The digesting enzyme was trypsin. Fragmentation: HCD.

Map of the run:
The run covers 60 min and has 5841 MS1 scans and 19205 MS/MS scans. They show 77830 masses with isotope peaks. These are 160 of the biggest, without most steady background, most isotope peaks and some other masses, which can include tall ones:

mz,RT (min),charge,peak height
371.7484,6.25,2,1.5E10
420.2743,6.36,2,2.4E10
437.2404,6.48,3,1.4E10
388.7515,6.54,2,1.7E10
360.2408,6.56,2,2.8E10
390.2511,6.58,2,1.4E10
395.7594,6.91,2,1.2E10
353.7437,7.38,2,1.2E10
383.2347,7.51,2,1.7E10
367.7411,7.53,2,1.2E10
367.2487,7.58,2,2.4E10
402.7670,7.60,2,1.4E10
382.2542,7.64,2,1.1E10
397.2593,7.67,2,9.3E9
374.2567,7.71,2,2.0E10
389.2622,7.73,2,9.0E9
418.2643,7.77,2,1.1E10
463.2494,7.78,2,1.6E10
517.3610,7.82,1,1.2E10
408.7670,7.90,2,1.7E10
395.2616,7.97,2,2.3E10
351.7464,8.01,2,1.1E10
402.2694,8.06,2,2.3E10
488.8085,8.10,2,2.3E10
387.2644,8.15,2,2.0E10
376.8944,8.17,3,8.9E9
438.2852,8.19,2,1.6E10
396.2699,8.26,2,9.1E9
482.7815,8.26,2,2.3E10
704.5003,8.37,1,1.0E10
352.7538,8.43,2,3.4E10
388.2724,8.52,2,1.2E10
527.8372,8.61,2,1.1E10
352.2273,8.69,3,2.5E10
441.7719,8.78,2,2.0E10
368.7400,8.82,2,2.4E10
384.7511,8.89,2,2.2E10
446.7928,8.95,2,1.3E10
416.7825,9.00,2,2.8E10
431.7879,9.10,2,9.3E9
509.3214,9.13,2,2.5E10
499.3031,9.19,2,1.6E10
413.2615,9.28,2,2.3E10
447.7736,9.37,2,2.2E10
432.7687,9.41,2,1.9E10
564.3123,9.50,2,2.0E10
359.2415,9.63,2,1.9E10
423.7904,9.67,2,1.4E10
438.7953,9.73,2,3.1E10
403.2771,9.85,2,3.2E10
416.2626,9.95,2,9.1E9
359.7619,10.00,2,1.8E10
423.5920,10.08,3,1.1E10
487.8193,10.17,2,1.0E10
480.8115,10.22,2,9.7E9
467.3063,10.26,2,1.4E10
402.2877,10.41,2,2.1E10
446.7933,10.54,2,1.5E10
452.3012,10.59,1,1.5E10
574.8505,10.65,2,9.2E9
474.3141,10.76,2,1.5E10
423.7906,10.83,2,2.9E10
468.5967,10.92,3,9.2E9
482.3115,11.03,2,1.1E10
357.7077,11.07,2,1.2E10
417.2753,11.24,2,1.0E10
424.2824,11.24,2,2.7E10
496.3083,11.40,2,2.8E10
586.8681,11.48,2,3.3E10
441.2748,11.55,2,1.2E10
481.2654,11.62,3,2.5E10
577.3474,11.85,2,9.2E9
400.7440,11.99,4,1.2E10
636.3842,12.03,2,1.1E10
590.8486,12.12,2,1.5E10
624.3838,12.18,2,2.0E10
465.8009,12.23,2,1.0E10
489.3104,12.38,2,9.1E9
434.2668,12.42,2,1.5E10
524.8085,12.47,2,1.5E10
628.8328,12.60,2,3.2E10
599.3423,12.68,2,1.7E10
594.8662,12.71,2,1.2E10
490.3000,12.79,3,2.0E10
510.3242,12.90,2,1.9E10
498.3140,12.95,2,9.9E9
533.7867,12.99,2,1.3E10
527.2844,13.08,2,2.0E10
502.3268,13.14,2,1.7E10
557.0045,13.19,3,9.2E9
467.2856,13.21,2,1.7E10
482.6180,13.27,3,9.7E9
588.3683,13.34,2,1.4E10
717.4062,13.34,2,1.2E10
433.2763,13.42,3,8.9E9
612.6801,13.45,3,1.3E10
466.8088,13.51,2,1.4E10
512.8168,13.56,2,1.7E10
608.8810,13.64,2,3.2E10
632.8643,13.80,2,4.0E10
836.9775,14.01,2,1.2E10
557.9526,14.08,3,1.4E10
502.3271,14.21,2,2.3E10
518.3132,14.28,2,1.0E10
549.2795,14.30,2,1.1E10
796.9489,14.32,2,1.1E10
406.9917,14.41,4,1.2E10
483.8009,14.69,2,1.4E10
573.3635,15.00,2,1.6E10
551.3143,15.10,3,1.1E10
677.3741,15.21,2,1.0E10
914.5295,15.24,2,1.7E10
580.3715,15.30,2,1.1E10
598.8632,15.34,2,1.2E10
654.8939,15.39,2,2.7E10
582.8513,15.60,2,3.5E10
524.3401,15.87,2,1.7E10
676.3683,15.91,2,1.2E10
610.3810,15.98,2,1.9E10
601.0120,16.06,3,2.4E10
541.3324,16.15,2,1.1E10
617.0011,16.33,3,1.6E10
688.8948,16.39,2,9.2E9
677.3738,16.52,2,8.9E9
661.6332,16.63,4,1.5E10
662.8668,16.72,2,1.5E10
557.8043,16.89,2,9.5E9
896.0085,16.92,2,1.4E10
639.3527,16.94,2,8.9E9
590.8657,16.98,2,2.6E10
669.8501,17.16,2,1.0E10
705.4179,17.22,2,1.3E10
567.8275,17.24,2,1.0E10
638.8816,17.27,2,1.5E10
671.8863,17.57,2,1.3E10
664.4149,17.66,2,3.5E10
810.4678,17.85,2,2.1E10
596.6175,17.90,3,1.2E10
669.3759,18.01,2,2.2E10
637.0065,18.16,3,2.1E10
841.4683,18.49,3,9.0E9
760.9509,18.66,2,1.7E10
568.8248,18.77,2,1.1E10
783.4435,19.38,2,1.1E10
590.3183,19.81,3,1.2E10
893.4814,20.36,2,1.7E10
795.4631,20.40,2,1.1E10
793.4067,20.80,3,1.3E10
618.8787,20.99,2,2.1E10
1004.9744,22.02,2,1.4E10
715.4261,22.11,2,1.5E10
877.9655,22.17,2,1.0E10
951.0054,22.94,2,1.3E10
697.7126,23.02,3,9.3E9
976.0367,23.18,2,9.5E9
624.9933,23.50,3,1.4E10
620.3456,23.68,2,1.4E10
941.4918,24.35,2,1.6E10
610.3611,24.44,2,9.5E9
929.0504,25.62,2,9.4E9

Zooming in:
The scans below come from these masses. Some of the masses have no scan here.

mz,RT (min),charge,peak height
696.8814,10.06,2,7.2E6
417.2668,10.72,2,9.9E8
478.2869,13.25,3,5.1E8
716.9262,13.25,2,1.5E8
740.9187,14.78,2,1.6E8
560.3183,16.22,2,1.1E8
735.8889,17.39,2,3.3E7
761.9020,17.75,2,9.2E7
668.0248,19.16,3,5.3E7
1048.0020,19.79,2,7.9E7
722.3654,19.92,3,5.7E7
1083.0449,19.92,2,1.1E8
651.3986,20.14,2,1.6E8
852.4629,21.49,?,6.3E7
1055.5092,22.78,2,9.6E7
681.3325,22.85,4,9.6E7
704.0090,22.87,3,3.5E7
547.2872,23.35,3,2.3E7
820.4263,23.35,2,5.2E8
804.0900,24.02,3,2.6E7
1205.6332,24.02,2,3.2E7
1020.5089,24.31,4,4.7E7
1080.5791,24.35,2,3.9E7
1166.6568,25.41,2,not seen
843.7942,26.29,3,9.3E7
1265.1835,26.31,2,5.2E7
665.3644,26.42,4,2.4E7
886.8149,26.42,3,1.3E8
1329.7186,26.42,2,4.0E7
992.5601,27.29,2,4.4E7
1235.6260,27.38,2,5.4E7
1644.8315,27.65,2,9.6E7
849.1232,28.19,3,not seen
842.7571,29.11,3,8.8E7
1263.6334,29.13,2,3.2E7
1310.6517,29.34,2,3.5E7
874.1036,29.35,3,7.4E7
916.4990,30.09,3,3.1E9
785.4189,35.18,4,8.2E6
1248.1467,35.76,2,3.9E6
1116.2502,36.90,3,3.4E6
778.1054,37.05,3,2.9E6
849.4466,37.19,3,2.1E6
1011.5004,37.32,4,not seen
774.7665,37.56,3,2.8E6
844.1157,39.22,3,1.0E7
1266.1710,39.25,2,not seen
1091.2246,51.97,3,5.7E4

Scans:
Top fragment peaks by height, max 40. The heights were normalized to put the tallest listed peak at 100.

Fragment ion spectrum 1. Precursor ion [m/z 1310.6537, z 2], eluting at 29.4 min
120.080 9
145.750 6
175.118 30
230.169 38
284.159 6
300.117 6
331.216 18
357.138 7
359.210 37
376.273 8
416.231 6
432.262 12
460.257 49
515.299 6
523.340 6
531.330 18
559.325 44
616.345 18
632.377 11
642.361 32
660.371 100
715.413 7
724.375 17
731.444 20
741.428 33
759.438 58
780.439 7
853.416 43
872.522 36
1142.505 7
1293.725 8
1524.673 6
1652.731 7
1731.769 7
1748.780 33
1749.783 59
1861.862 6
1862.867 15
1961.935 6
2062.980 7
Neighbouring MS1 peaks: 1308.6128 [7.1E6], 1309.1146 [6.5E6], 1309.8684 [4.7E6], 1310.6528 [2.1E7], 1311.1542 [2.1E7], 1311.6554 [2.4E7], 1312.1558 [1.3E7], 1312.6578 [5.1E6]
Identified fragments:
175.118,y1 +R
724.375,y6
853.416,y7 +E
1142.505,y10 +SSD
1748.780,y16
1861.862,y17 +L
359.210,b1 +(+229.16)-E
460.257,b2 +T
559.325,b3 +V
660.371,b4 +T
759.438,b5 +V
872.522,b6 +L
1731.769,y16-17
642.361,b4-18
741.428,b5-18
331.216,a1
432.262,a2
531.330,a3
632.377,a4
731.444,a5
120.080,immonium F
230.169,intact tag
1749.783,y16 13C
Shortlist: {"(+229.16)-ETVTVLPGASFFSSDESFAMIR": "fairly high, 90%"}

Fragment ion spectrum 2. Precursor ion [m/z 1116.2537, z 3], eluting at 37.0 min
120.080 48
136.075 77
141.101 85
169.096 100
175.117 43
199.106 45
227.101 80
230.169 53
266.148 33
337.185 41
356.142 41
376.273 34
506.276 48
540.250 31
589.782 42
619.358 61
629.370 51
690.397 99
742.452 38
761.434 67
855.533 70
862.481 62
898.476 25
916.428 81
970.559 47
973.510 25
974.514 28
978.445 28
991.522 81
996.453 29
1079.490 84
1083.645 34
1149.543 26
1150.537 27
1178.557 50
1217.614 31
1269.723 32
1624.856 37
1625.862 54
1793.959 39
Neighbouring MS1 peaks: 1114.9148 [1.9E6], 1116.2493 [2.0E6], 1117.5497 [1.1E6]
Identified fragments:
175.117,y1 +R
629.370,y6
742.452,y7 +L
855.533,y8 +I
970.559,y9 +D
1083.645,y10 +L
1269.723,y11 +W
1624.856,y14 +PEE
506.276,b2 +(+229.16)-EF
619.358,b3 +L
690.397,b4 +A
761.434,b5 +A
862.481,b6 +T
991.522,b7 +E
1217.614,b9 +PE
973.510,b7-18
141.101,int(PA-28)
169.096,int(PA)
199.106,int(EP-28)
227.101,int(EP)
266.148,int(PAP)
337.185,int(PAPA)
356.142,int(EPE)
120.080,immonium F
230.169,intact tag
974.514,b7-18 13C
1625.862,y14 13C
Shortlist: {"(+229.16)-EFLAATEPEPAPAPAPEEWLDILGNGLLR via the M+1 peak": "high, 99%"}

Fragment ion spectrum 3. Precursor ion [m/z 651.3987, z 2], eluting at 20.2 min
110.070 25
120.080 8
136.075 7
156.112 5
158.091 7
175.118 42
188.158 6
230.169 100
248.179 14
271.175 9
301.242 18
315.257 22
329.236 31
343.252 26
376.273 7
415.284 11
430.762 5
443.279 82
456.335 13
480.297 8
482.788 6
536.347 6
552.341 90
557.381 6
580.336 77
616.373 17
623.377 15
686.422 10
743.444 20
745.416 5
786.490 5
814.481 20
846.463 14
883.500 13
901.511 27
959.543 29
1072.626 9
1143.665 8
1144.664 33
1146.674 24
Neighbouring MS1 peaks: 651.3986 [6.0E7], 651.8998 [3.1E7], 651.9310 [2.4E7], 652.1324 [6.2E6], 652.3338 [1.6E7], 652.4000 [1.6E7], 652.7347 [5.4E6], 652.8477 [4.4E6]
Identified fragments:
175.118,y1 +R
616.373,y6
745.416,y7 +E
846.463,y8 +T
959.543,y9 +I
343.252,b1 +(+229.16)-I
456.335,b2 +I
557.381,b3 +T
686.422,b4 +E
743.444,b5 +G
814.481,b6 +A
901.511,b7 +S
158.091,y1-17
271.175,y2-17
883.500,b7-18
315.257,a1
786.490,a6
230.169,intact tag
Shortlist: {"(+229.16)-IITEGASILR": "high, 99%"}

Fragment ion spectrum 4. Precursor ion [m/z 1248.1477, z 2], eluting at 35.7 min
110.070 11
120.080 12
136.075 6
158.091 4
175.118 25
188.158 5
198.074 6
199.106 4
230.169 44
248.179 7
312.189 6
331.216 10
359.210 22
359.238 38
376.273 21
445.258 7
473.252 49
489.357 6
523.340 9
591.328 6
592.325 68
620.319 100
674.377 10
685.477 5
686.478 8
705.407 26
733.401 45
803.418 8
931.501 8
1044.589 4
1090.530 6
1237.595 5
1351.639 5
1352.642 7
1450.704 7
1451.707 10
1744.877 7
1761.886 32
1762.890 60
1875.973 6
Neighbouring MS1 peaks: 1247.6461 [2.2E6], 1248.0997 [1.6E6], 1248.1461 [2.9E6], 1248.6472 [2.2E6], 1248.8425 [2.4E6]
Identified fragments: none made
Shortlist: not identified

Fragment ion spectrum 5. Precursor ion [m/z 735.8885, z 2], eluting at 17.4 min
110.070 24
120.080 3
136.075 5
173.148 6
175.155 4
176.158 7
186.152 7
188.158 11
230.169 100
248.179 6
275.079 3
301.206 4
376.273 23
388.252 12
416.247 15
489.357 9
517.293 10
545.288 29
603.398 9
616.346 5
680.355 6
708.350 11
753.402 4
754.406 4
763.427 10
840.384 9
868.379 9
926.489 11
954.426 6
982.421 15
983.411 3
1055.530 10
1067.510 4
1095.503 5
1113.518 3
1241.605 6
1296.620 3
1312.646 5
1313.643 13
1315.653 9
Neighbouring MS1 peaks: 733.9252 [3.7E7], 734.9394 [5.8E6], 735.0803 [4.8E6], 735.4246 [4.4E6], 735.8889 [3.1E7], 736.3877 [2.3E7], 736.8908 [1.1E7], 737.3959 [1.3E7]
Identified fragments:
376.273,y1 +K(+229.16)
489.357,y2 +L
603.398,y3 +N
763.427,y4 +C(+57.02)
926.489,y5 +Y
1055.530,y6 +E
416.247,b1 +(+229.16)-W
545.288,b2 +E
708.350,b3 +Y
868.379,b4 +C(+57.02)
982.421,b5 +N
1095.503,b6 +L
388.252,a1
517.293,a2
680.355,a3
840.384,a4
954.426,a5
1067.510,a6
275.079,int(C(+57.02)N)
136.075,immonium Y
230.169,intact tag
Shortlist: {"(+229.16)-WEYC(+57.02)NLK(+229.16)": "high, 99%"}

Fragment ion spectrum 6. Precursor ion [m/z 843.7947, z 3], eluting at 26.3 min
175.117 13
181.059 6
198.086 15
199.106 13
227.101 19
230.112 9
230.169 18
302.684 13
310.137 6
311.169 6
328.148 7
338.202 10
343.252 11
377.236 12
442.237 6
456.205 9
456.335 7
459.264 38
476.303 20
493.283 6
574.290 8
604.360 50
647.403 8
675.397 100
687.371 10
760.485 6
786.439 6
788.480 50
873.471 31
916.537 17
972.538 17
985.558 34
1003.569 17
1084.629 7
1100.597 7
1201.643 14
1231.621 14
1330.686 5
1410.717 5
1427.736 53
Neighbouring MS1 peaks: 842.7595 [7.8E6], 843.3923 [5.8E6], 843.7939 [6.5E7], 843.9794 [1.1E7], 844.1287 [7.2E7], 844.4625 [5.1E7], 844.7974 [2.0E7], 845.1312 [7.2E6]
Identified fragments:
175.117,y1 +R
459.264,y4 +NGL
574.290,y5 +D
687.371,y6 +L
786.439,y7 +V
873.471,y8 +S
972.538,y9 +V
1100.597,y10 +Q
1201.643,y11 +T
1330.686,y12 +E
1427.736,y13 +P
377.236,b1 +(+229.16)-F
476.303,b2 +V
604.360,b3 +Q
675.397,b4 +A
788.480,b5 +L
916.537,b6 +Q
1003.569,b7 +S
442.237,y4-17
1410.717,y13-17
985.558,b7-18
1084.629,b8-18
647.403,a4
760.485,a5
199.106,int(PE-28)
227.101,int(PE)
230.112,int(TQ)
310.137,int(PET-18)
328.148,int(PET)
456.205,int(PETQ)
230.169,intact tag
Shortlist: {"(+229.16)-FVQALQSVPETQVSVLDNGLR": "high, 99%"}

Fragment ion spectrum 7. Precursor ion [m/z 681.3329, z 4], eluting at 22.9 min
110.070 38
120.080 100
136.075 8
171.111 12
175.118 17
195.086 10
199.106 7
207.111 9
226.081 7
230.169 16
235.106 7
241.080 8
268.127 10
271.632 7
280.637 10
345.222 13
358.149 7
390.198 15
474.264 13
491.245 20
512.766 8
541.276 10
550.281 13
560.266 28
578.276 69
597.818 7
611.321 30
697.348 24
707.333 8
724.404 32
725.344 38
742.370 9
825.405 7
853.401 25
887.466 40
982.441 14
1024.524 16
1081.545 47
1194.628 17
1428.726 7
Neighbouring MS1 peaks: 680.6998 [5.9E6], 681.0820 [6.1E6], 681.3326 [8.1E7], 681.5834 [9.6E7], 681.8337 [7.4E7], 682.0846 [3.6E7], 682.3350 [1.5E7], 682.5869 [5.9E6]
Identified fragments:
175.118,y1 +R
345.222,y3 +VA
474.264,y4 +E
611.321,y5 +H
724.404,y6 +L
887.466,y7 +Y
1024.524,y8 +H
512.766,y8^2+
1081.545,y9 +G
541.276,y9^2+
1194.628,y10 +L
597.818,y10^2+
1428.726,y12 +SF
390.198,b1 +(+229.16)-C(+57.02)
491.245,b2 +T
578.276,b3 +S
725.344,b4 +F
853.401,b5 +Q
982.441,b6 +E
560.266,b3-18
707.333,b4-18
550.281,a3
697.348,a4
825.405,a5
171.111,int(LG)
195.086,int(GH)
199.106,int(PT)
207.111,int(SF-28)
235.106,int(SF)
358.149,int(GHY)
110.070,immonium H
120.080,immonium F
136.075,immonium Y
230.169,intact tag
Shortlist: {"(+229.16)-C(+57.02)TSFQENPTSFLGHYLHEVAR": "high, 99%"}

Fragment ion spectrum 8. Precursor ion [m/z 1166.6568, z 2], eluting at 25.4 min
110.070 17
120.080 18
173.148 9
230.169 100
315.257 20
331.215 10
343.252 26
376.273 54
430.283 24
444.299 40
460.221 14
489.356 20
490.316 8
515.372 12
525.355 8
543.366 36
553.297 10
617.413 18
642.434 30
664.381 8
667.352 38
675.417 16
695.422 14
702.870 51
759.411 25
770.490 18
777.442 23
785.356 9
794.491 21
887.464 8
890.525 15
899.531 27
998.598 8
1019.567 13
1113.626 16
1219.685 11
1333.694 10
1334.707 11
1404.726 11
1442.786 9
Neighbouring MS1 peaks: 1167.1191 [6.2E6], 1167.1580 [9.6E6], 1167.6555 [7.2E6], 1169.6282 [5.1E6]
Identified fragments:
376.273,y1 +K(+229.16)
489.356,y2 +L
617.413,y4 +GA
777.442,y5 +C(+57.02)
890.525,y6 +I
1019.567,y7 +E
1219.685,y9 +TV
1334.707,y10 +D
343.252,b1 +(+229.16)-I
444.299,b2 +T
543.366,b3 +V
642.434,b4 +V
770.490,b5 +Q
899.531,b6 +E
998.598,b7 +V
1113.626,b8 +D
1442.786,b11 +TVE
525.355,b3-18
315.257,a1
515.372,a3
230.169,intact tag
Shortlist: {"(+229.16)-ITVVQEVDTVEIC(+57.02)GALK(+229.16)": "high, 99%"}

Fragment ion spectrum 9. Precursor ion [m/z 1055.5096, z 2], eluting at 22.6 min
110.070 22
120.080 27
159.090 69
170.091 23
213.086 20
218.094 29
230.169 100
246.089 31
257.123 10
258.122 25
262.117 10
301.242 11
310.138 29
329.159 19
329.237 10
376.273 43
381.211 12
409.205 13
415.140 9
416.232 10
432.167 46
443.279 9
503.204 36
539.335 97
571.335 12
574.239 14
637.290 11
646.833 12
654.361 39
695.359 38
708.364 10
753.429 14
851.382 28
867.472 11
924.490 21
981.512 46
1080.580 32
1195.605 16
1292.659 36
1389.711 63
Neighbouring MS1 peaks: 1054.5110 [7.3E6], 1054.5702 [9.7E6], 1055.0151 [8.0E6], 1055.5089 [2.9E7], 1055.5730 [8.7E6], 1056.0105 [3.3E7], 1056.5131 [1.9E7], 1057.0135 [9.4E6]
Identified fragments:
376.273,y1 +K(+229.16)
539.335,y2 +Y
654.361,y3 +D
753.429,y4 +V
867.472,y5 +N
924.490,y6 +G
981.512,y7 +G
1080.580,y8 +V
1195.605,y9 +D
1292.659,y10 +P
646.833,y10^2+
1389.711,y11 +P
695.359,y11^2+
246.089,b2 +NM
432.167,b3 +W
503.204,b4 +A
574.239,b5 +A
415.140,b3-17
218.094,a2
213.086,int(PD)
258.122,int(WA)
310.138,int(PPD)
329.159,int(WAA)
409.205,int(PPDV)
120.080,immonium F
159.090,immonium W
230.169,intact tag
Shortlist: {"NMWAAFPPDVGGNVDYK(+229.16)": "high, 99%"}

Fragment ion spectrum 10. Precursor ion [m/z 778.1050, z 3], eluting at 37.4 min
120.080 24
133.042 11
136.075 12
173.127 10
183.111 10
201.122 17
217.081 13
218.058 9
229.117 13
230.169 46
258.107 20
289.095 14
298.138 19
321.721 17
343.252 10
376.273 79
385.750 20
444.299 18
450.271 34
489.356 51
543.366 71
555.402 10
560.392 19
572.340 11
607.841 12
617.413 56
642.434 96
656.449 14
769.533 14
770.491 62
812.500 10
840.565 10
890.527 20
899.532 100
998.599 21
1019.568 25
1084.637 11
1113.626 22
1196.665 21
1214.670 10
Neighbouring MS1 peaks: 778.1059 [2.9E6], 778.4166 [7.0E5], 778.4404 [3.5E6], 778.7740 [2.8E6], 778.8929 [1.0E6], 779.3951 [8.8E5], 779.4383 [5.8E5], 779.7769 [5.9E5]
The same neutral mass as scan 8, in a different charge state, but 12 min later. Shared peaks include that scan's b6, b7, b8, y1, y2, y4, y6 and y7.
Identified fragments:
376.273,y1 +K(+229.16)
489.356,y2 +L
560.392,y3 +A
617.413,y4 +G
890.527,y6 +IC(+57.02)
1019.568,y7 +E
343.252,b1 +(+229.16)-I
444.299,b2 +T
543.366,b3 +V
642.434,b4 +V
770.491,b5 +Q
899.532,b6 +E
998.599,b7 +V
1113.626,b8 +D
1214.670,b9 +T
1196.665,b9-18
173.127,int(TV-28)
183.111,int(TV-18)
201.122,int(TV)
217.081,int(DT)
218.058,int(C(+57.02)G)
229.117,int(EV)
258.107,int(QE)
289.095,int(C(+57.02)GA)
133.042,immonium C(cam)
230.169,intact tag
Shortlist: {"(+229.16)-ITVVQEVDTVEIC(+57.02)GALK(+229.16)": "high, 99%"}

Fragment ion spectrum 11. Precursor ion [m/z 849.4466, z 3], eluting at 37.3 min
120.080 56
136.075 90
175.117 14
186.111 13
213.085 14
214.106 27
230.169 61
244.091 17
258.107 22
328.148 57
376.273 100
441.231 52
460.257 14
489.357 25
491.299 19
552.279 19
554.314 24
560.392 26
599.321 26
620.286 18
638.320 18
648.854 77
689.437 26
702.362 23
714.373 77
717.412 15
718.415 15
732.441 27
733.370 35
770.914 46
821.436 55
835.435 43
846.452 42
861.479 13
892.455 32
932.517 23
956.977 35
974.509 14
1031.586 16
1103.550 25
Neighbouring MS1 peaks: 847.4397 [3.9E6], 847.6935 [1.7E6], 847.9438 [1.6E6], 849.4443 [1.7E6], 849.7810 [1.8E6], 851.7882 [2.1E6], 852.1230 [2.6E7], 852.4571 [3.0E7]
Identified fragments:
376.273,y1 +K(+229.16)
489.357,y2 +L
560.392,y3 +A
689.437,y4 +E
620.286,b3 +(+229.16)-QM(+15.99)D
733.370,b4 +L
846.452,b5 +L
974.509,b6 +Q
1103.550,b7 +E
120.080,immonium F
136.075,immonium Y
230.169,intact tag
Shortlist: {"(+229.16)-QM(+15.99)DLLQEFYETTLEALK(+229.16)": "high, 99%"}

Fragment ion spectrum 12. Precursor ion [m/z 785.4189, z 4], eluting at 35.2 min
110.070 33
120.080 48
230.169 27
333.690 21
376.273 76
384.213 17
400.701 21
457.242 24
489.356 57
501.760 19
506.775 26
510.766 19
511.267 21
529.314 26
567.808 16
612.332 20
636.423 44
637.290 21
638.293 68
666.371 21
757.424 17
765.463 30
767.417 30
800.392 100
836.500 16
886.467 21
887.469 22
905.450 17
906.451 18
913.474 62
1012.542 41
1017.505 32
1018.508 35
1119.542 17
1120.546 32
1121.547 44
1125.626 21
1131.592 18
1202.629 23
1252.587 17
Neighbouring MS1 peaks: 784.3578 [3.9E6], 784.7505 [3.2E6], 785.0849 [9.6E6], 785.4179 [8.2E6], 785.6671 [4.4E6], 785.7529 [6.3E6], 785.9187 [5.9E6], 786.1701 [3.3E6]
Identified fragments:
376.273,y1 +K(+229.16)
489.356,y2 +L
636.423,y3 +F
765.463,y4 +E
836.500,y5 +A
800.392,b6
913.474,b7 +I
1012.542,b8 +V
1125.626,b9 +L
110.070,immonium H
120.080,immonium F
230.169,intact tag
Shortlist: {"(+229.16)-DPATEGIVLIGEIGGHAEENAAEFLK(+229.16)": "fairly high, 90%"}

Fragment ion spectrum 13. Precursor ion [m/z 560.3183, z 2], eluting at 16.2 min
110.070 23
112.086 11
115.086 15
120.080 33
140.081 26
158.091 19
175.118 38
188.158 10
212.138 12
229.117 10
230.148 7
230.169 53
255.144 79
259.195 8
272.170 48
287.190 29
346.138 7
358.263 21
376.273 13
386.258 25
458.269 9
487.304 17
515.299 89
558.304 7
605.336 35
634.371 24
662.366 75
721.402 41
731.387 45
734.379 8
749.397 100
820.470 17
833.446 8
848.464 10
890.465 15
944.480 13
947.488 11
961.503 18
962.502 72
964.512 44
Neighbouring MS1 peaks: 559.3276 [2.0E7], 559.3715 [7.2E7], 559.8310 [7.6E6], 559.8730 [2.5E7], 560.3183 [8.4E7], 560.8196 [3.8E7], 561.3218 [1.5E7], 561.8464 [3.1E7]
Identified fragments:
175.118,y1 +R
272.170,y2 +P
458.269,y4 +SV
605.336,y5 +F
734.379,y6 +E
833.446,y7 +V
287.190,b1 +(+229.16)-G
386.258,b2 +V
515.299,b3 +E
662.366,b4 +F
749.397,b5 +S
848.464,b6 +V
158.091,y1-17
255.144,y2-17
731.387,b5-18
259.195,a1
358.263,a2
487.304,a3
634.371,a4
721.402,a5
820.470,a6
229.117,int(VE)
112.086,immonium R-17
120.080,immonium F
230.169,intact tag
Shortlist: {"(+229.16)-GVEFSVPR": "high, 99%"}

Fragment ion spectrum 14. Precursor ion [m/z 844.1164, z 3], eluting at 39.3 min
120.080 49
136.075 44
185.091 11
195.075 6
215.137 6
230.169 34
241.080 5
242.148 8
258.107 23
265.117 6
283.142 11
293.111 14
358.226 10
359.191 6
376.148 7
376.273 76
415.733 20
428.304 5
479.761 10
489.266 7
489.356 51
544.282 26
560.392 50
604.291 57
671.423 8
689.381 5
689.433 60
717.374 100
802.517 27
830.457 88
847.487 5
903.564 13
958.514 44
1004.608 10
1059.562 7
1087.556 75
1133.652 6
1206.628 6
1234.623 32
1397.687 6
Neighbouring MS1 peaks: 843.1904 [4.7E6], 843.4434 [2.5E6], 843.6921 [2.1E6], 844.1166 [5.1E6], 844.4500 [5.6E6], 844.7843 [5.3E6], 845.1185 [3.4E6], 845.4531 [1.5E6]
Relative to scan 11, the neutral mass is about 15.99 Da lighter. The peaks in common include scan 11's y1, y2, y3 and y4. Shifted by that mass: that scan's b3 to 604.291, b4 to 717.374, b5 to 830.457, b6 to 958.514, b7 to 1087.556.
Identified fragments:
376.273,y1 +K(+229.16)
489.356,y2 +L
560.392,y3 +A
689.433,y4 +E
802.517,y5 +L
903.564,y6 +T
1004.608,y7 +T
1133.652,y8 +E
358.226,b1 +(+229.16)-Q
489.266,b2 +M
604.291,b3 +D
717.374,b4 +L
830.457,b5 +L
958.514,b6 +Q
1087.556,b7 +E
1234.623,b8 +F
1397.687,b9 +Y
671.423,y4-18
689.381,a4
1059.562,a7
1206.628,a8
215.137,int(TL)
242.148,int(LQ)
258.107,int(QE)
265.117,int(YE-28)
293.111,int(YE)
120.080,immonium F
136.075,immonium Y
230.169,intact tag
Shortlist: {"(+229.16)-QMDLLQEFYETTLEALK(+229.16)": "high, 99%"}

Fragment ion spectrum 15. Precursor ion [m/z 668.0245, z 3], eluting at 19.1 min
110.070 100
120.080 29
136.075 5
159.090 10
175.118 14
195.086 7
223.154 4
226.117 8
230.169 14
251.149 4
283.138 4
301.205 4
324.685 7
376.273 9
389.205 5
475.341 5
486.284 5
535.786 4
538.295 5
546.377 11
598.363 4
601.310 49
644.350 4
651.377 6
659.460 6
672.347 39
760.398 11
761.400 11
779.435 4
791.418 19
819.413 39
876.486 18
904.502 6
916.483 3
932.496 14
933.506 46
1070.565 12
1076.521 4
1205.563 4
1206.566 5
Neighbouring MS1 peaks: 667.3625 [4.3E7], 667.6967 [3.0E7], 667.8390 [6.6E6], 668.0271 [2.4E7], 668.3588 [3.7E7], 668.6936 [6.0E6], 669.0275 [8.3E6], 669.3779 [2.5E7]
Identified fragments:
175.118,y1 +R
538.295,y4 +SYL
651.377,y5 +L
779.435,y6 +Q
876.486,y7 +P
933.506,y8 +G
1070.565,y9 +H
535.786,y9^2+
301.205,b1 +(+229.16)-A
486.284,b3 +GQ
601.310,b4 +D
672.347,b5 +A
819.413,b6 +F
932.496,b7 +L
916.483,y8-17
644.350,a5
791.418,a6
904.502,a7
195.086,int(HG)
223.154,int(LH-28)
226.117,int(PQ)
251.149,int(LH)
283.138,int(GPQ)
110.070,immonium H
120.080,immonium F
136.075,immonium Y
230.169,intact tag
Shortlist: {"(+229.16)-AGQDAFLHGPQLSYLR": "high, 99%"}

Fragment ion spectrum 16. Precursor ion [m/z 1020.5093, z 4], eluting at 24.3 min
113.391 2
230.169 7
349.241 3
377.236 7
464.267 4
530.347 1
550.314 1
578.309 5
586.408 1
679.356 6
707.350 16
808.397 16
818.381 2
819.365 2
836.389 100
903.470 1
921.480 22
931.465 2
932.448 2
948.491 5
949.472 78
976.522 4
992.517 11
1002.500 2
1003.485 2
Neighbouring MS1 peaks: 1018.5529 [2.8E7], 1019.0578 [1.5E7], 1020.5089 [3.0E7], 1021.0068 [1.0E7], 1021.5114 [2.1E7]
Identified fragments:
530.347,y3 +GPK(+229.16)
992.517,y26^3+
230.169,intact tag
Shortlist: {"(+229.16)-GSFPSDVSPGNVSSPHC(+57.02)SLETSFLPEAGLSFQGPK(+229.16) via the M+1 peak": "low, 45%", "(+229.16)-QSSRLVHYC(+57.02)ATALLFDPAAWLHGPPETSAPSEGQR": "very low, 20%", "anything else": "very low, 35%"}

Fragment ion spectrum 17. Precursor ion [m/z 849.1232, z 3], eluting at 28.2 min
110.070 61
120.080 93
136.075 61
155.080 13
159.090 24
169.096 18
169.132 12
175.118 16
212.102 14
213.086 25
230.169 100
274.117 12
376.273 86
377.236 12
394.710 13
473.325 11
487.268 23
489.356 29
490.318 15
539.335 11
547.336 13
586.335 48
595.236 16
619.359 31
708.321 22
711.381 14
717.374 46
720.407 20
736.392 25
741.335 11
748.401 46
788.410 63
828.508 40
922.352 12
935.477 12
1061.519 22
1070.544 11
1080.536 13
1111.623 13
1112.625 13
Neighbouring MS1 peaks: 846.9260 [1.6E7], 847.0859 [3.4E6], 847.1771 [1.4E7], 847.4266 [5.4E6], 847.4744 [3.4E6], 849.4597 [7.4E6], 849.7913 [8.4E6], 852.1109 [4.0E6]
Identified fragments:
376.273,y1 +K(+229.16)
489.356,y2 +L
828.508,y5 +PNQ
1111.623,y8 +GPE
487.268,b3 +(+229.16)-DAA
586.335,b4 +V
717.374,b5 +M
788.410,b6 +A
935.477,b7 +F
1061.519,b9-18
155.080,int(GP)
212.102,int(PN)
120.080,immonium F
230.169,intact tag
1112.625,y8 13C
Shortlist: {"(+229.16)-DAAVMAFGSILEGPEPNQLK(+229.16)": "fairly high, 90%"}

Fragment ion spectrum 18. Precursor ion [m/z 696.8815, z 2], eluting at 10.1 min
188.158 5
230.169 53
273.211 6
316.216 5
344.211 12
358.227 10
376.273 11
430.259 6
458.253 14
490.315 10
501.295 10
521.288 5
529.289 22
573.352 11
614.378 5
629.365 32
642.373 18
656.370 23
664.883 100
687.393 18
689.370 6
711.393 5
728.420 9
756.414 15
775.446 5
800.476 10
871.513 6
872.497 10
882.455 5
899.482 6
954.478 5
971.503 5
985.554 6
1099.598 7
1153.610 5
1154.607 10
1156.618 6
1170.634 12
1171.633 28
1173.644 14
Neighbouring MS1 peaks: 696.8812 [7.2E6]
Identified fragments:
376.273,y1 +K(+229.16)
490.315,y2 +N
344.211,b1 +(+229.16)-N
458.253,b2 +N
529.289,b3 +A
642.373,b4 +L
756.414,b5 +N
573.352,y3-64
687.393,y4-64
800.476,y5-64
871.513,y6-64
985.554,y7-64
316.216,a1
430.259,a2
501.295,a3
614.378,a4
728.420,a5
664.883,p-64^2+
230.169,intact tag
Shortlist: {"(+229.16)-NNALNM(+15.99)NK(+229.16)": "low, 50%", "(+229.16)-NNAINM(+15.99)NK(+229.16)": "low, 50%"}

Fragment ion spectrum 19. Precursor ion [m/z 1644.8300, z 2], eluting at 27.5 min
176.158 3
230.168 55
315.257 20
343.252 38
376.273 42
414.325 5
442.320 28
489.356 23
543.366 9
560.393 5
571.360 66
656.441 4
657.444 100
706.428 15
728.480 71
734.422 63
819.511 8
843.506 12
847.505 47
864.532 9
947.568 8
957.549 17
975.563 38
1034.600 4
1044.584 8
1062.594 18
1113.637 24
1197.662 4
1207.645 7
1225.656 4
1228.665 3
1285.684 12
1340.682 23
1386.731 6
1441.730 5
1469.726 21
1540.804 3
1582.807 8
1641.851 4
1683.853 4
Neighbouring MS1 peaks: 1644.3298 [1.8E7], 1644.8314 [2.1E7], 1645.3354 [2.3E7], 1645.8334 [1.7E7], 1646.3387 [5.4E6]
Identified fragments:
376.273,y1 +K(+229.16)
489.356,y2 +L
560.393,y3 +A
657.444,y4 +P
728.480,y5 +A
843.506,y6 +D
957.549,y7 +N
1113.637,y9 +GV
1228.665,y10 +D
1285.684,y11 +G
1386.731,y12 +T
343.252,b1 +(+229.16)-I
442.320,b2 +V
571.360,b3 +E
734.422,b4 +Y
847.505,b5 +L
975.563,b6 +Q
1062.594,b7 +S
1225.656,b8 +Y
1340.682,b9 +D
1469.726,b10 +E
1582.807,b11 +I
1683.853,b12 +T
1540.804,y14-64
1641.851,y15-64
1044.584,b7-18
1207.645,b8-18
315.257,a1
414.325,a2
543.366,a3
706.428,a4
819.511,a5
947.568,a6
1034.600,a7
1197.662,a8
1441.730,a10
230.168,intact tag
Shortlist: {"(+229.16)-IVEYLQSYDEITAM(+15.99)TGDGVNDAPALK(+229.16) via the M+1 peak": "high, 99%"}

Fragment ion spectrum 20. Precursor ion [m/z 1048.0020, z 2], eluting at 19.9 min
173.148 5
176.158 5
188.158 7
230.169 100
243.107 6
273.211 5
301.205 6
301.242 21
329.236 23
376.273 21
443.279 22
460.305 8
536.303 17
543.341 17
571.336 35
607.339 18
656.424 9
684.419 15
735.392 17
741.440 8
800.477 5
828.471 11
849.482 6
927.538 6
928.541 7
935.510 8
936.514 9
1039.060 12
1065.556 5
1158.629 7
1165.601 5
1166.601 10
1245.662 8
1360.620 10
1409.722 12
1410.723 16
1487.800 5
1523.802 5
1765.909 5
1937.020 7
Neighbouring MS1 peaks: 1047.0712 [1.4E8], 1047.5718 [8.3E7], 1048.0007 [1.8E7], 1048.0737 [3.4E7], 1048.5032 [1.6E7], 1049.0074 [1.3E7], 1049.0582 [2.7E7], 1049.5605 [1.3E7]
Identified fragments:
1360.620,y12
301.205,b1 +(+229.16)-A
735.392,b5
273.211,a1
230.169,intact tag
Shortlist: {"(+229.16)-AFTGEPTPEITWSC(+57.02)GGR": "low, 60%", "anything else": "low, 40%"}

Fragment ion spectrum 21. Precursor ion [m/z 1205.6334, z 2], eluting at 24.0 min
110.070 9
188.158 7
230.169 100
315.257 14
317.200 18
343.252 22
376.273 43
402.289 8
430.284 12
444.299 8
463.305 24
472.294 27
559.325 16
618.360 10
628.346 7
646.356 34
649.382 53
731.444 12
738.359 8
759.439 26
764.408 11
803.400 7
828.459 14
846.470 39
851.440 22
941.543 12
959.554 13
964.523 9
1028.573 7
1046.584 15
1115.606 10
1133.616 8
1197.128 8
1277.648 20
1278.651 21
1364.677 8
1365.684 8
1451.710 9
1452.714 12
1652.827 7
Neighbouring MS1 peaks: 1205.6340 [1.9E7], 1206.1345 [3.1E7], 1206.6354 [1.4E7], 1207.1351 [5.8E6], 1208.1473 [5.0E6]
Identified fragments:
376.273,y1 +K(+229.16)
463.305,y2 +S
649.382,y3 +W
764.408,y4 +D
851.440,y5 +S
964.523,y6 +L
1277.648,y9 +PSE
1364.677,y10 +S
1451.710,y11 +S
343.252,b1 +(+229.16)-L
472.294,b2 +E
559.325,b3 +S
646.356,b4 +S
759.439,b5 +L
846.470,b6 +S
959.554,b7 +L
1046.584,b8 +S
1133.616,b9 +S
628.346,b4-18
828.459,b6-18
941.543,b7-18
1028.573,b8-18
1115.606,b9-18
315.257,a1
444.299,a2
618.360,a4
731.444,a5
1197.128,p-17^2+
230.169,intact tag
1278.651,y9 13C
1365.684,y10 13C
1452.714,y11 13C
Shortlist: {"(+229.16)-LESSLSLSSPSELSDWSK(+229.16)": "high, 99%"}

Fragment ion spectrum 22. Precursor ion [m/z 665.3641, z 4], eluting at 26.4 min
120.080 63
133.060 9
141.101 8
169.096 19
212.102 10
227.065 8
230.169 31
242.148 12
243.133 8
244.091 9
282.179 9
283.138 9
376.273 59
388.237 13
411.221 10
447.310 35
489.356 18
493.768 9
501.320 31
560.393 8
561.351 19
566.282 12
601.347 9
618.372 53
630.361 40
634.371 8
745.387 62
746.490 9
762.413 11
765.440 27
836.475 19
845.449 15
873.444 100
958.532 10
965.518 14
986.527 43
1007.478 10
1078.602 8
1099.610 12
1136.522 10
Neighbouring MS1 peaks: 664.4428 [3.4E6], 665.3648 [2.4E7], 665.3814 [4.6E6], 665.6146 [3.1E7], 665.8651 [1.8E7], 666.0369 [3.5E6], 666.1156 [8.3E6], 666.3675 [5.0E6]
Identified fragments:
376.273,y1 +K(+229.16)
447.310,y2 +A
561.351,y3 +N
618.372,y4 +G
765.440,y5 +F
836.475,y6 +A
965.518,y7 +E
1078.602,y8 +L
388.237,b2 +(+229.16)-GT
501.320,b3 +L
630.361,b4 +E
745.387,b5 +D
873.444,b6 +Q
986.527,b7 +I
1099.610,b8 +I
601.347,y4-17
845.449,a6
958.532,a7
141.101,int(PA-28)
169.096,int(PA)
212.102,int(NP)
242.148,int(QI)
243.133,int(LE)
244.091,int(DQ)
282.179,int(PAL)
283.138,int(ANP)
411.221,int(PALE)
120.080,immonium F
230.169,intact tag
Shortlist: {"(+229.16)-GTLEDQIIQANPALEAFGNAK(+229.16)": "high, 99%"}

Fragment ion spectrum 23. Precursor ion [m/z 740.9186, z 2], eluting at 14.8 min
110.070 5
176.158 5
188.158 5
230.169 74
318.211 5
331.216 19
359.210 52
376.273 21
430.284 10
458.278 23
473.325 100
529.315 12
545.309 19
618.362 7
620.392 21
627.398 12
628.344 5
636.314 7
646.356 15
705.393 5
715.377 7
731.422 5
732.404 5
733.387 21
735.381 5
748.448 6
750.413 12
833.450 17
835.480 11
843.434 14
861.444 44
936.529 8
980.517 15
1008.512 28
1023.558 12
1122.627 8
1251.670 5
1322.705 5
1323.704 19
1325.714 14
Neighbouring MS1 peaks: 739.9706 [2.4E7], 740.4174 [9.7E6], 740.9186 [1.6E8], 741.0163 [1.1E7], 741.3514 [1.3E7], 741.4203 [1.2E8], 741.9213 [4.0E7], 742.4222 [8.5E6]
Identified fragments:
376.273,y1 +K(+229.16)
473.325,y2 +P
620.392,y3 +F
748.448,y4 +Q
835.480,y5 +S
936.529,y6 +T
1023.558,y7 +S
1122.627,y8 +V
359.210,b1 +(+229.16)-E
458.278,b2 +V
545.309,b3 +S
646.356,b4 +T
733.387,b5 +S
861.444,b6 +Q
1008.512,b7 +F
731.422,y4-17
628.344,b4-18
715.377,b5-18
843.434,b6-18
331.216,a1
430.284,a2
618.362,a4
705.393,a5
833.450,a6
980.517,a7
732.404,p-17^2+
230.169,intact tag
Shortlist: {"(+229.16)-EVSTSQFPK(+229.16)": "high, 99%"}

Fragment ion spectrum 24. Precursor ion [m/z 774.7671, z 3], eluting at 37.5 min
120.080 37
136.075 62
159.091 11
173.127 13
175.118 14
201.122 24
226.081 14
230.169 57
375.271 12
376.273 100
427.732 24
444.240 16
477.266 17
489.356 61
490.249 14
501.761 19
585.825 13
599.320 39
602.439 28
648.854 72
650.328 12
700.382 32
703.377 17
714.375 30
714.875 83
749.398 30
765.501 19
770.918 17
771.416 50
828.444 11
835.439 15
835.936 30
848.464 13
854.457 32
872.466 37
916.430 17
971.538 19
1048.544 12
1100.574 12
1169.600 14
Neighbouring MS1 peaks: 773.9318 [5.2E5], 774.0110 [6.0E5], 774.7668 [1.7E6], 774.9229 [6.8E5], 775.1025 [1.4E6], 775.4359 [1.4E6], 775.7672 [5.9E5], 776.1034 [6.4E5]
Identified fragments:
376.273,y1 +K(+229.16)
489.356,y2 +L
602.439,y3 +L
765.501,y4 +Y
490.249,b2 +(+229.16)-ME
700.382,b4 +PL
771.416,b5 +A
872.466,b6 +T
971.538,b7 +V
1100.574,b8 +E
854.457,b6-18
1169.600,b9-18
173.127,int(TV-28)
201.122,int(TV)
136.075,immonium Y
230.169,intact tag
Shortlist: {"(+229.16)-MEPLATVESLEQYLLK(+229.16)": "high, 99%"}

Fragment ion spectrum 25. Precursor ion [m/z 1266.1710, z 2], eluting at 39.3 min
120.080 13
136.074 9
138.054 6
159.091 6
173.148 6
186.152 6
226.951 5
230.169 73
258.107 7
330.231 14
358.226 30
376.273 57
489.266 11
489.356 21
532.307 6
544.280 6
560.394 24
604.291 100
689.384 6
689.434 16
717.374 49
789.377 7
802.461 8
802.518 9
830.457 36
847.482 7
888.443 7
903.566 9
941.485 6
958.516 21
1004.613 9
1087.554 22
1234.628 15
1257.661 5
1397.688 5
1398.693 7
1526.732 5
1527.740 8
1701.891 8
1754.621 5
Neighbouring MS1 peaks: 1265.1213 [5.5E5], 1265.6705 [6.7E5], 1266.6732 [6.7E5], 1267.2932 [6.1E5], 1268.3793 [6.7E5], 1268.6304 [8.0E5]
Identified fragments:
376.273,y1 +K(+229.16)
489.356,y2 +L
560.394,y3 +A
689.434,y4 +E
802.518,y5 +L
903.566,y6 +T
1004.613,y7 +T
358.226,b1 +(+229.16)-Q
489.266,b2 +M
604.291,b3 +D
717.374,b4 +L
830.457,b5 +L
958.516,b6 +Q
1087.554,b7 +E
1234.628,b8 +F
1397.688,b9 +Y
1526.732,b10 +E
941.485,b6-17
330.231,a1
689.384,a4
802.461,a5
258.107,int(QE)
120.080,immonium F
136.074,immonium Y
230.169,intact tag
1398.693,b9 13C
1527.740,b10 13C
Shortlist: {"(+229.16)-QMDLLQEFYETTLEALK(+229.16) via the M+1 peak": "high, 99%"}

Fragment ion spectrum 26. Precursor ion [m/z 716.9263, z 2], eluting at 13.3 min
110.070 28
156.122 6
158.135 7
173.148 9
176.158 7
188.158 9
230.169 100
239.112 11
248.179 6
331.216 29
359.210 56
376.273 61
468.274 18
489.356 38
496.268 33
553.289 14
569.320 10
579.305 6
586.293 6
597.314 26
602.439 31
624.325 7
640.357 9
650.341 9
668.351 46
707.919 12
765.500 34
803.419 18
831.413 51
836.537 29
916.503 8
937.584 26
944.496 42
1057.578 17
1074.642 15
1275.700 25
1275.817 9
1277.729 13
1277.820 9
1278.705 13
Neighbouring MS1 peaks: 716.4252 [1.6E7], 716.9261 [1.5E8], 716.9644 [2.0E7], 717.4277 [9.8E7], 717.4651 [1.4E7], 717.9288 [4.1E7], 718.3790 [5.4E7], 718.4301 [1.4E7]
Identified fragments:
376.273,y1 +K(+229.16)
489.356,y2 +I
602.439,y3 +L
765.500,y4 +Y
836.537,y5 +A
937.584,y6 +T
1074.642,y7 +H
359.210,b1 +(+229.16)-E
496.268,b2 +H
597.314,b3 +T
668.351,b4 +A
831.413,b5 +Y
944.496,b6 +L
1057.578,b7 +I
579.305,b3-18
650.341,b4-18
331.216,a1
468.274,a2
569.320,a3
640.357,a4
803.419,a5
916.503,a6
707.919,p-18^2+
239.112,int(HT)
110.070,immonium H
230.169,intact tag
Shortlist: {"(+229.16)-EHTAYLIK(+229.16)": "high, 99%"}

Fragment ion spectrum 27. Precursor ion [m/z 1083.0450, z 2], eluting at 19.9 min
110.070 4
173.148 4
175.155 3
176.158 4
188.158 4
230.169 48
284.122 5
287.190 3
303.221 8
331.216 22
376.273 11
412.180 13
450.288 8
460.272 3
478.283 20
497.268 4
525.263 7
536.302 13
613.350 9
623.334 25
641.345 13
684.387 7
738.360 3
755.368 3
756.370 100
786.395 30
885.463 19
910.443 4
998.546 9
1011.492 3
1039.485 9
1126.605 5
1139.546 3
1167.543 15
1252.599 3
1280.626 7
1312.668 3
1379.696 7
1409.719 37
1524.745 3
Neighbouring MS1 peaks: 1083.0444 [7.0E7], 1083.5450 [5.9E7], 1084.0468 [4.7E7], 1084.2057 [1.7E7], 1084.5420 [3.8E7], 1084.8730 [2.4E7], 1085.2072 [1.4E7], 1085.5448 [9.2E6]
Identified fragments:
376.273,y1 +K(+229.16)
536.302,y2 +C(+57.02)
623.334,y3 +S
786.395,y4 +Y
885.463,y5 +V
998.546,y6 +I
1126.605,y7 +Q
1312.668,y9 +GE
1409.719,y10 +P
1524.745,y11 +D
331.216,b1 +(+229.16)-T
478.283,b2 +F
641.345,b3 +Y
756.370,b4 +D
910.443,b6 +PG
1039.485,b7 +E
1167.543,b8 +Q
1280.626,b9 +I
1379.696,b10 +V
460.272,b2-18
738.360,b4-18
303.221,a1
450.288,a2
613.350,a3
1011.492,a7
1139.546,a8
284.122,int(PGE)
412.180,int(PGEQ)
525.263,int(PGEQI)
230.169,intact tag
Shortlist: {"(+229.16)-TFYDPGEQIVYSC(+57.02)K(+229.16)": "high, 99%"}

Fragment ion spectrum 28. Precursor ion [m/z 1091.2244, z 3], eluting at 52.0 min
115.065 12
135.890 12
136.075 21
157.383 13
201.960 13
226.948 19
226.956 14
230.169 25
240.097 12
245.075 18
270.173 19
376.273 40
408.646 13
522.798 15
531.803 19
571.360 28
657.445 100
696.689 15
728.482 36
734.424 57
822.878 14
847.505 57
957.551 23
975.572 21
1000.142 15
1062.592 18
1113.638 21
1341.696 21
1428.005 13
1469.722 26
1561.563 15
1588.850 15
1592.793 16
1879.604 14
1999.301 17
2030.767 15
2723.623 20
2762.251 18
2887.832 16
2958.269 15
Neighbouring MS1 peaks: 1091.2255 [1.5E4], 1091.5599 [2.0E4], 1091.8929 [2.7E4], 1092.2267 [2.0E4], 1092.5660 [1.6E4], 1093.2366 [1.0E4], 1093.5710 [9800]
Identified fragments:
376.273,y1 +K(+229.16)
657.445,y4 +PAL
728.482,y5 +A
957.551,y7 +ND
1113.638,y9 +GV
571.360,b3 +(+229.16)-IVE
734.424,b4 +Y
847.505,b5 +L
975.572,b6 +Q
1062.592,b7 +S
1469.722,b10 +YDE
245.075,int(DE)
136.075,immonium Y
230.169,intact tag
Shortlist: {"(+229.16)-IVEYLQSYDEITAMTGDGVNDAPALK(+229.16)": "fairly high, 90%"}

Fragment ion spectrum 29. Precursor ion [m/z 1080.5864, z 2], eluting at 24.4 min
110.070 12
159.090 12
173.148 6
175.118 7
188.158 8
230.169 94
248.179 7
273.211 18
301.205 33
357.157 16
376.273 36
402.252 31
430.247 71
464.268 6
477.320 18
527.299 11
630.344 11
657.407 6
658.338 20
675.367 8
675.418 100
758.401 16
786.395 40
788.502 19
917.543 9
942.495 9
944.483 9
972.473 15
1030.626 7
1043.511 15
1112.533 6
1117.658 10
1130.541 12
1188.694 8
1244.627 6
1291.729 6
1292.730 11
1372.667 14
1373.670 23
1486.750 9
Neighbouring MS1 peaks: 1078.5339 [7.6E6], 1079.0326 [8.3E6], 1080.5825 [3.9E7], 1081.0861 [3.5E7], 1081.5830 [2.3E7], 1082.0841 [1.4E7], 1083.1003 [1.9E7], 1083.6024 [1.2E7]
Identified fragments:
376.273,y1 +K(+229.16)
477.320,y2 +T
675.418,y4 +PT
788.502,y5 +L
917.543,y6 +E
1030.626,y7 +L
1117.658,y8 +S
1188.694,y9 +A
301.205,b1 +(+229.16)-A
430.247,b2 +E
527.299,b3 +P
658.338,b4 +M
786.395,b5 +Q
972.473,b6 +W
1043.511,b7 +A
1130.541,b8 +S
1372.667,b10 +LE
657.407,y4-18
1112.533,b8-18
273.211,a1
402.252,a2
630.344,a4
758.401,a5
944.483,a6
357.157,int(PMQ)
159.090,immonium W
230.169,intact tag
1373.670,b10 13C
Shortlist: {"(+229.16)-AEPMQWASLELPTTK(+229.16)": "high, 99%"}

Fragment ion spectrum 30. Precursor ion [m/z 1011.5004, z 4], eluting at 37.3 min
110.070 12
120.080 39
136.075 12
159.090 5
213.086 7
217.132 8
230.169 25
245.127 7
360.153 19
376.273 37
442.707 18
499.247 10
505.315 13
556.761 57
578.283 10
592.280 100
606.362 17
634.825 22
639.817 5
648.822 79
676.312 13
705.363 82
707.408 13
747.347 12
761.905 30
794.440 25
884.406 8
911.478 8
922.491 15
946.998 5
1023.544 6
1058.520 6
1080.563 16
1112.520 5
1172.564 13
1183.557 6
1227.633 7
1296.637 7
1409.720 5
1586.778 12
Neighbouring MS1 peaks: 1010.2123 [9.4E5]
Identified fragments:
376.273,y1 +K(+229.16)
505.315,y2 +E
606.362,y3 +T
707.408,y4 +T
794.440,y5 +S
922.491,y6 +Q
1023.544,y7 +T
1080.563,y8 +G
1227.633,y9 +F
1586.778,y12 +PFD
676.312,b4
747.347,b5 +A
884.406,b6 +H
442.707,b6^2+
499.247,b7^2+ +L
1112.520,b8 +D
556.761,b8^2+
1183.557,b9 +A
592.280,b9^2+
1296.637,b10 +I
648.822,b10^2+
1409.720,b11 +L
705.363,b11^2+
761.905,b12^2+ +I
911.478,b15^2+ +LGE
946.998,b16^2+ +A
639.817,b10-18^2+
217.132,int(PF-28)
245.127,int(PF)
360.153,int(PFD)
110.070,immonium H
120.080,immonium F
230.169,intact tag
Shortlist: {"(+229.16)-AMEDAHLDAILILGEAFASEEPFDFGTQSTTEK(+229.16) via the M+1 peak": "high, 99%"}

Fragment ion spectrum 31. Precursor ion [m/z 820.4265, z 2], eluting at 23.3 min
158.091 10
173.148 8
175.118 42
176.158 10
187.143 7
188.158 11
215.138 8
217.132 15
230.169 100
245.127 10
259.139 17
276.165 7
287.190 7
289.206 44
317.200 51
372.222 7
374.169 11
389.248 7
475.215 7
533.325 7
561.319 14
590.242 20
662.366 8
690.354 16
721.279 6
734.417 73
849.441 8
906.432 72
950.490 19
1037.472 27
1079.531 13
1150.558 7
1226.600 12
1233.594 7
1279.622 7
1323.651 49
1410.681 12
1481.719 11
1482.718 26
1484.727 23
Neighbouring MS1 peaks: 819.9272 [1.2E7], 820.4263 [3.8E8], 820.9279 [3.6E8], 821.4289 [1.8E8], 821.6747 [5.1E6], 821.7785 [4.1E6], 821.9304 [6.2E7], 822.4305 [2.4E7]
Identified fragments:
175.118,y1 +R
276.165,y2 +T
389.248,y3 +L
734.417,y6 +MLT
849.441,y7 +D
950.490,y8 +T
1079.531,y9 +E
1226.600,y10 +F
1323.651,y11 +P
317.200,b1 +(+229.16)-S
561.319,b3 +PF
690.354,b4 +E
906.432,b6 +TD
1037.472,b7 +M
1150.558,b8 +L
158.091,y1-17
259.139,y2-17
372.222,y3-17
1233.594,b9-18
289.206,a1
533.325,a3
662.366,a4
187.143,int(LT-28)
215.138,int(LT)
217.132,int(PF-28)
245.127,int(PF)
374.169,int(PFE)
475.215,int(PFET)
590.242,int(PFETD)
721.279,int(PFETDM)
230.169,intact tag
Shortlist: {"(+229.16)-SPFETDMLTLTR": "high, 99%"}

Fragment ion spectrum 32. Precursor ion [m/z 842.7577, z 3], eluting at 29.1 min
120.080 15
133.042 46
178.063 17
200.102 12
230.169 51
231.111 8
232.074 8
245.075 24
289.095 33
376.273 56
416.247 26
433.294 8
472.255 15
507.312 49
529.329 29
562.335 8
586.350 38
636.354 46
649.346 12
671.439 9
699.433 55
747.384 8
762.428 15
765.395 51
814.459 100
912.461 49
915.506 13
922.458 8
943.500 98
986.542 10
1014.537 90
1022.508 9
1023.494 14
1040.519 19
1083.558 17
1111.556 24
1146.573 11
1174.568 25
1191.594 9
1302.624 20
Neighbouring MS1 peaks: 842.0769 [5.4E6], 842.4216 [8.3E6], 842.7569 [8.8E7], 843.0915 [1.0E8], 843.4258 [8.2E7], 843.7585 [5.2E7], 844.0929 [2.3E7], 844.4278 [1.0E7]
Identified fragments:
376.273,y1 +K(+229.16)
507.312,y2 +M
636.354,y3 +E
765.395,y4 +E
912.461,y5 +F
1040.519,y6 +Q
1111.556,y7 +A
416.247,b1 +(+229.16)-W
529.329,b2 +L
586.350,b3 +G
699.433,b4 +L
814.459,b5 +D
943.500,b6 +E
1014.537,b7 +A
1174.568,b8 +C(+57.02)
1302.624,b9 +Q
747.384,y4-18
1022.508,y6-18
1023.494,y6-17
671.439,a4
915.506,a6
986.542,a7
1146.573,a8
200.102,int(AQ)
232.074,int(AC(+57.02))
245.075,int(DE)
289.095,int(C(+57.02)Q)
120.080,immonium F
133.042,immonium C(cam)
230.169,intact tag
Shortlist: {"(+229.16)-WLGLDEAC(+57.02)QLAQFEEMK(+229.16)": "high, 99%"}

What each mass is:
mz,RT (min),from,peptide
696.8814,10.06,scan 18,(+229.16)-NNALNM(+15.99)NK(+229.16) (I or L uncertain)
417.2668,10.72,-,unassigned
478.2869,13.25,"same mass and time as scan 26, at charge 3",(+229.16)-EHTAYLIK(+229.16)
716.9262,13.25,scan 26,(+229.16)-EHTAYLIK(+229.16)
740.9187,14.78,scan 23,(+229.16)-EVSTSQFPK(+229.16)
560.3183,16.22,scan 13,(+229.16)-GVEFSVPR
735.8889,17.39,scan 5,(+229.16)-WEYC(+57.02)NLK(+229.16)
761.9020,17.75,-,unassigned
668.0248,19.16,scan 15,(+229.16)-AGQDAFLHGPQLSYLR
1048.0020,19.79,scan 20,(+229.16)-AFTGEPTPEITWSC(+57.02)GGR (uncertain)
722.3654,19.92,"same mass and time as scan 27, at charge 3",(+229.16)-TFYDPGEQIVYSC(+57.02)K(+229.16)
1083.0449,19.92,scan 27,(+229.16)-TFYDPGEQIVYSC(+57.02)K(+229.16)
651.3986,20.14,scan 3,(+229.16)-IITEGASILR
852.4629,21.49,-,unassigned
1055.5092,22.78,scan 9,NMWAAFPPDVGGNVDYK(+229.16)
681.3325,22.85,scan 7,(+229.16)-C(+57.02)TSFQENPTSFLGHYLHEVAR
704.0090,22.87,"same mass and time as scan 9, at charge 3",NMWAAFPPDVGGNVDYK(+229.16)
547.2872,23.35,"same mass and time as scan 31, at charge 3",(+229.16)-SPFETDMLTLTR
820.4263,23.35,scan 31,(+229.16)-SPFETDMLTLTR
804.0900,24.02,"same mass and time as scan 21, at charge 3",(+229.16)-LESSLSLSSPSELSDWSK(+229.16)
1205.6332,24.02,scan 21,(+229.16)-LESSLSLSSPSELSDWSK(+229.16)
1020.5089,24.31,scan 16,(+229.16)-GSFPSDVSPGNVSSPHC(+57.02)SLETSFLPEAGLSFQGPK(+229.16) via the M+1 peak (only a guess)
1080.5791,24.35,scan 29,(+229.16)-AEPMQWASLELPTTK(+229.16)
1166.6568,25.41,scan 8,(+229.16)-ITVVQEVDTVEIC(+57.02)GALK(+229.16)
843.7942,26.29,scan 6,(+229.16)-FVQALQSVPETQVSVLDNGLR
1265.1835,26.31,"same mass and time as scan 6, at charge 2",(+229.16)-FVQALQSVPETQVSVLDNGLR
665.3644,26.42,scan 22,(+229.16)-GTLEDQIIQANPALEAFGNAK(+229.16)
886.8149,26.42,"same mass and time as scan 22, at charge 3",(+229.16)-GTLEDQIIQANPALEAFGNAK(+229.16)
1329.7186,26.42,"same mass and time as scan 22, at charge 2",(+229.16)-GTLEDQIIQANPALEAFGNAK(+229.16)
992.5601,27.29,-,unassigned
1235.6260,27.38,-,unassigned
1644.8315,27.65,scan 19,(+229.16)-IVEYLQSYDEITAM(+15.99)TGDGVNDAPALK(+229.16) via the M+1 peak
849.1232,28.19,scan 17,(+229.16)-DAAVMAFGSILEGPEPNQLK(+229.16)
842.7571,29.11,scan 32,(+229.16)-WLGLDEAC(+57.02)QLAQFEEMK(+229.16)
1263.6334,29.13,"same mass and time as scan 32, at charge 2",(+229.16)-WLGLDEAC(+57.02)QLAQFEEMK(+229.16)
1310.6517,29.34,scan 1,(+229.16)-ETVTVLPGASFFSSDESFAMIR
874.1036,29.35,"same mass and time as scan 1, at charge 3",(+229.16)-ETVTVLPGASFFSSDESFAMIR
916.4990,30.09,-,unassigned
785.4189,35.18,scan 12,(+229.16)-DPATEGIVLIGEIGGHAEENAAEFLK(+229.16)
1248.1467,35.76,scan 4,unassigned
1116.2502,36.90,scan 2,(+229.16)-EFLAATEPEPAPAPAPEEWLDILGNGLLR via the M+1 peak
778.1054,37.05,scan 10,(+229.16)-ITVVQEVDTVEIC(+57.02)GALK(+229.16)
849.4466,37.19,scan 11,(+229.16)-QM(+15.99)DLLQEFYETTLEALK(+229.16)
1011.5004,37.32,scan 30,(+229.16)-AMEDAHLDAILILGEAFASEEPFDFGTQSTTEK(+229.16) via the M+1 peak
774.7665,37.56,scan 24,(+229.16)-MEPLATVESLEQYLLK(+229.16)
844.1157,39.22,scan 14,(+229.16)-QMDLLQEFYETTLEALK(+229.16)
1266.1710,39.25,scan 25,(+229.16)-QMDLLQEFYETTLEALK(+229.16) via the M+1 peak
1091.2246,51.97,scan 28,(+229.16)-IVEYLQSYDEITAMTGDGVNDAPALK(+229.16)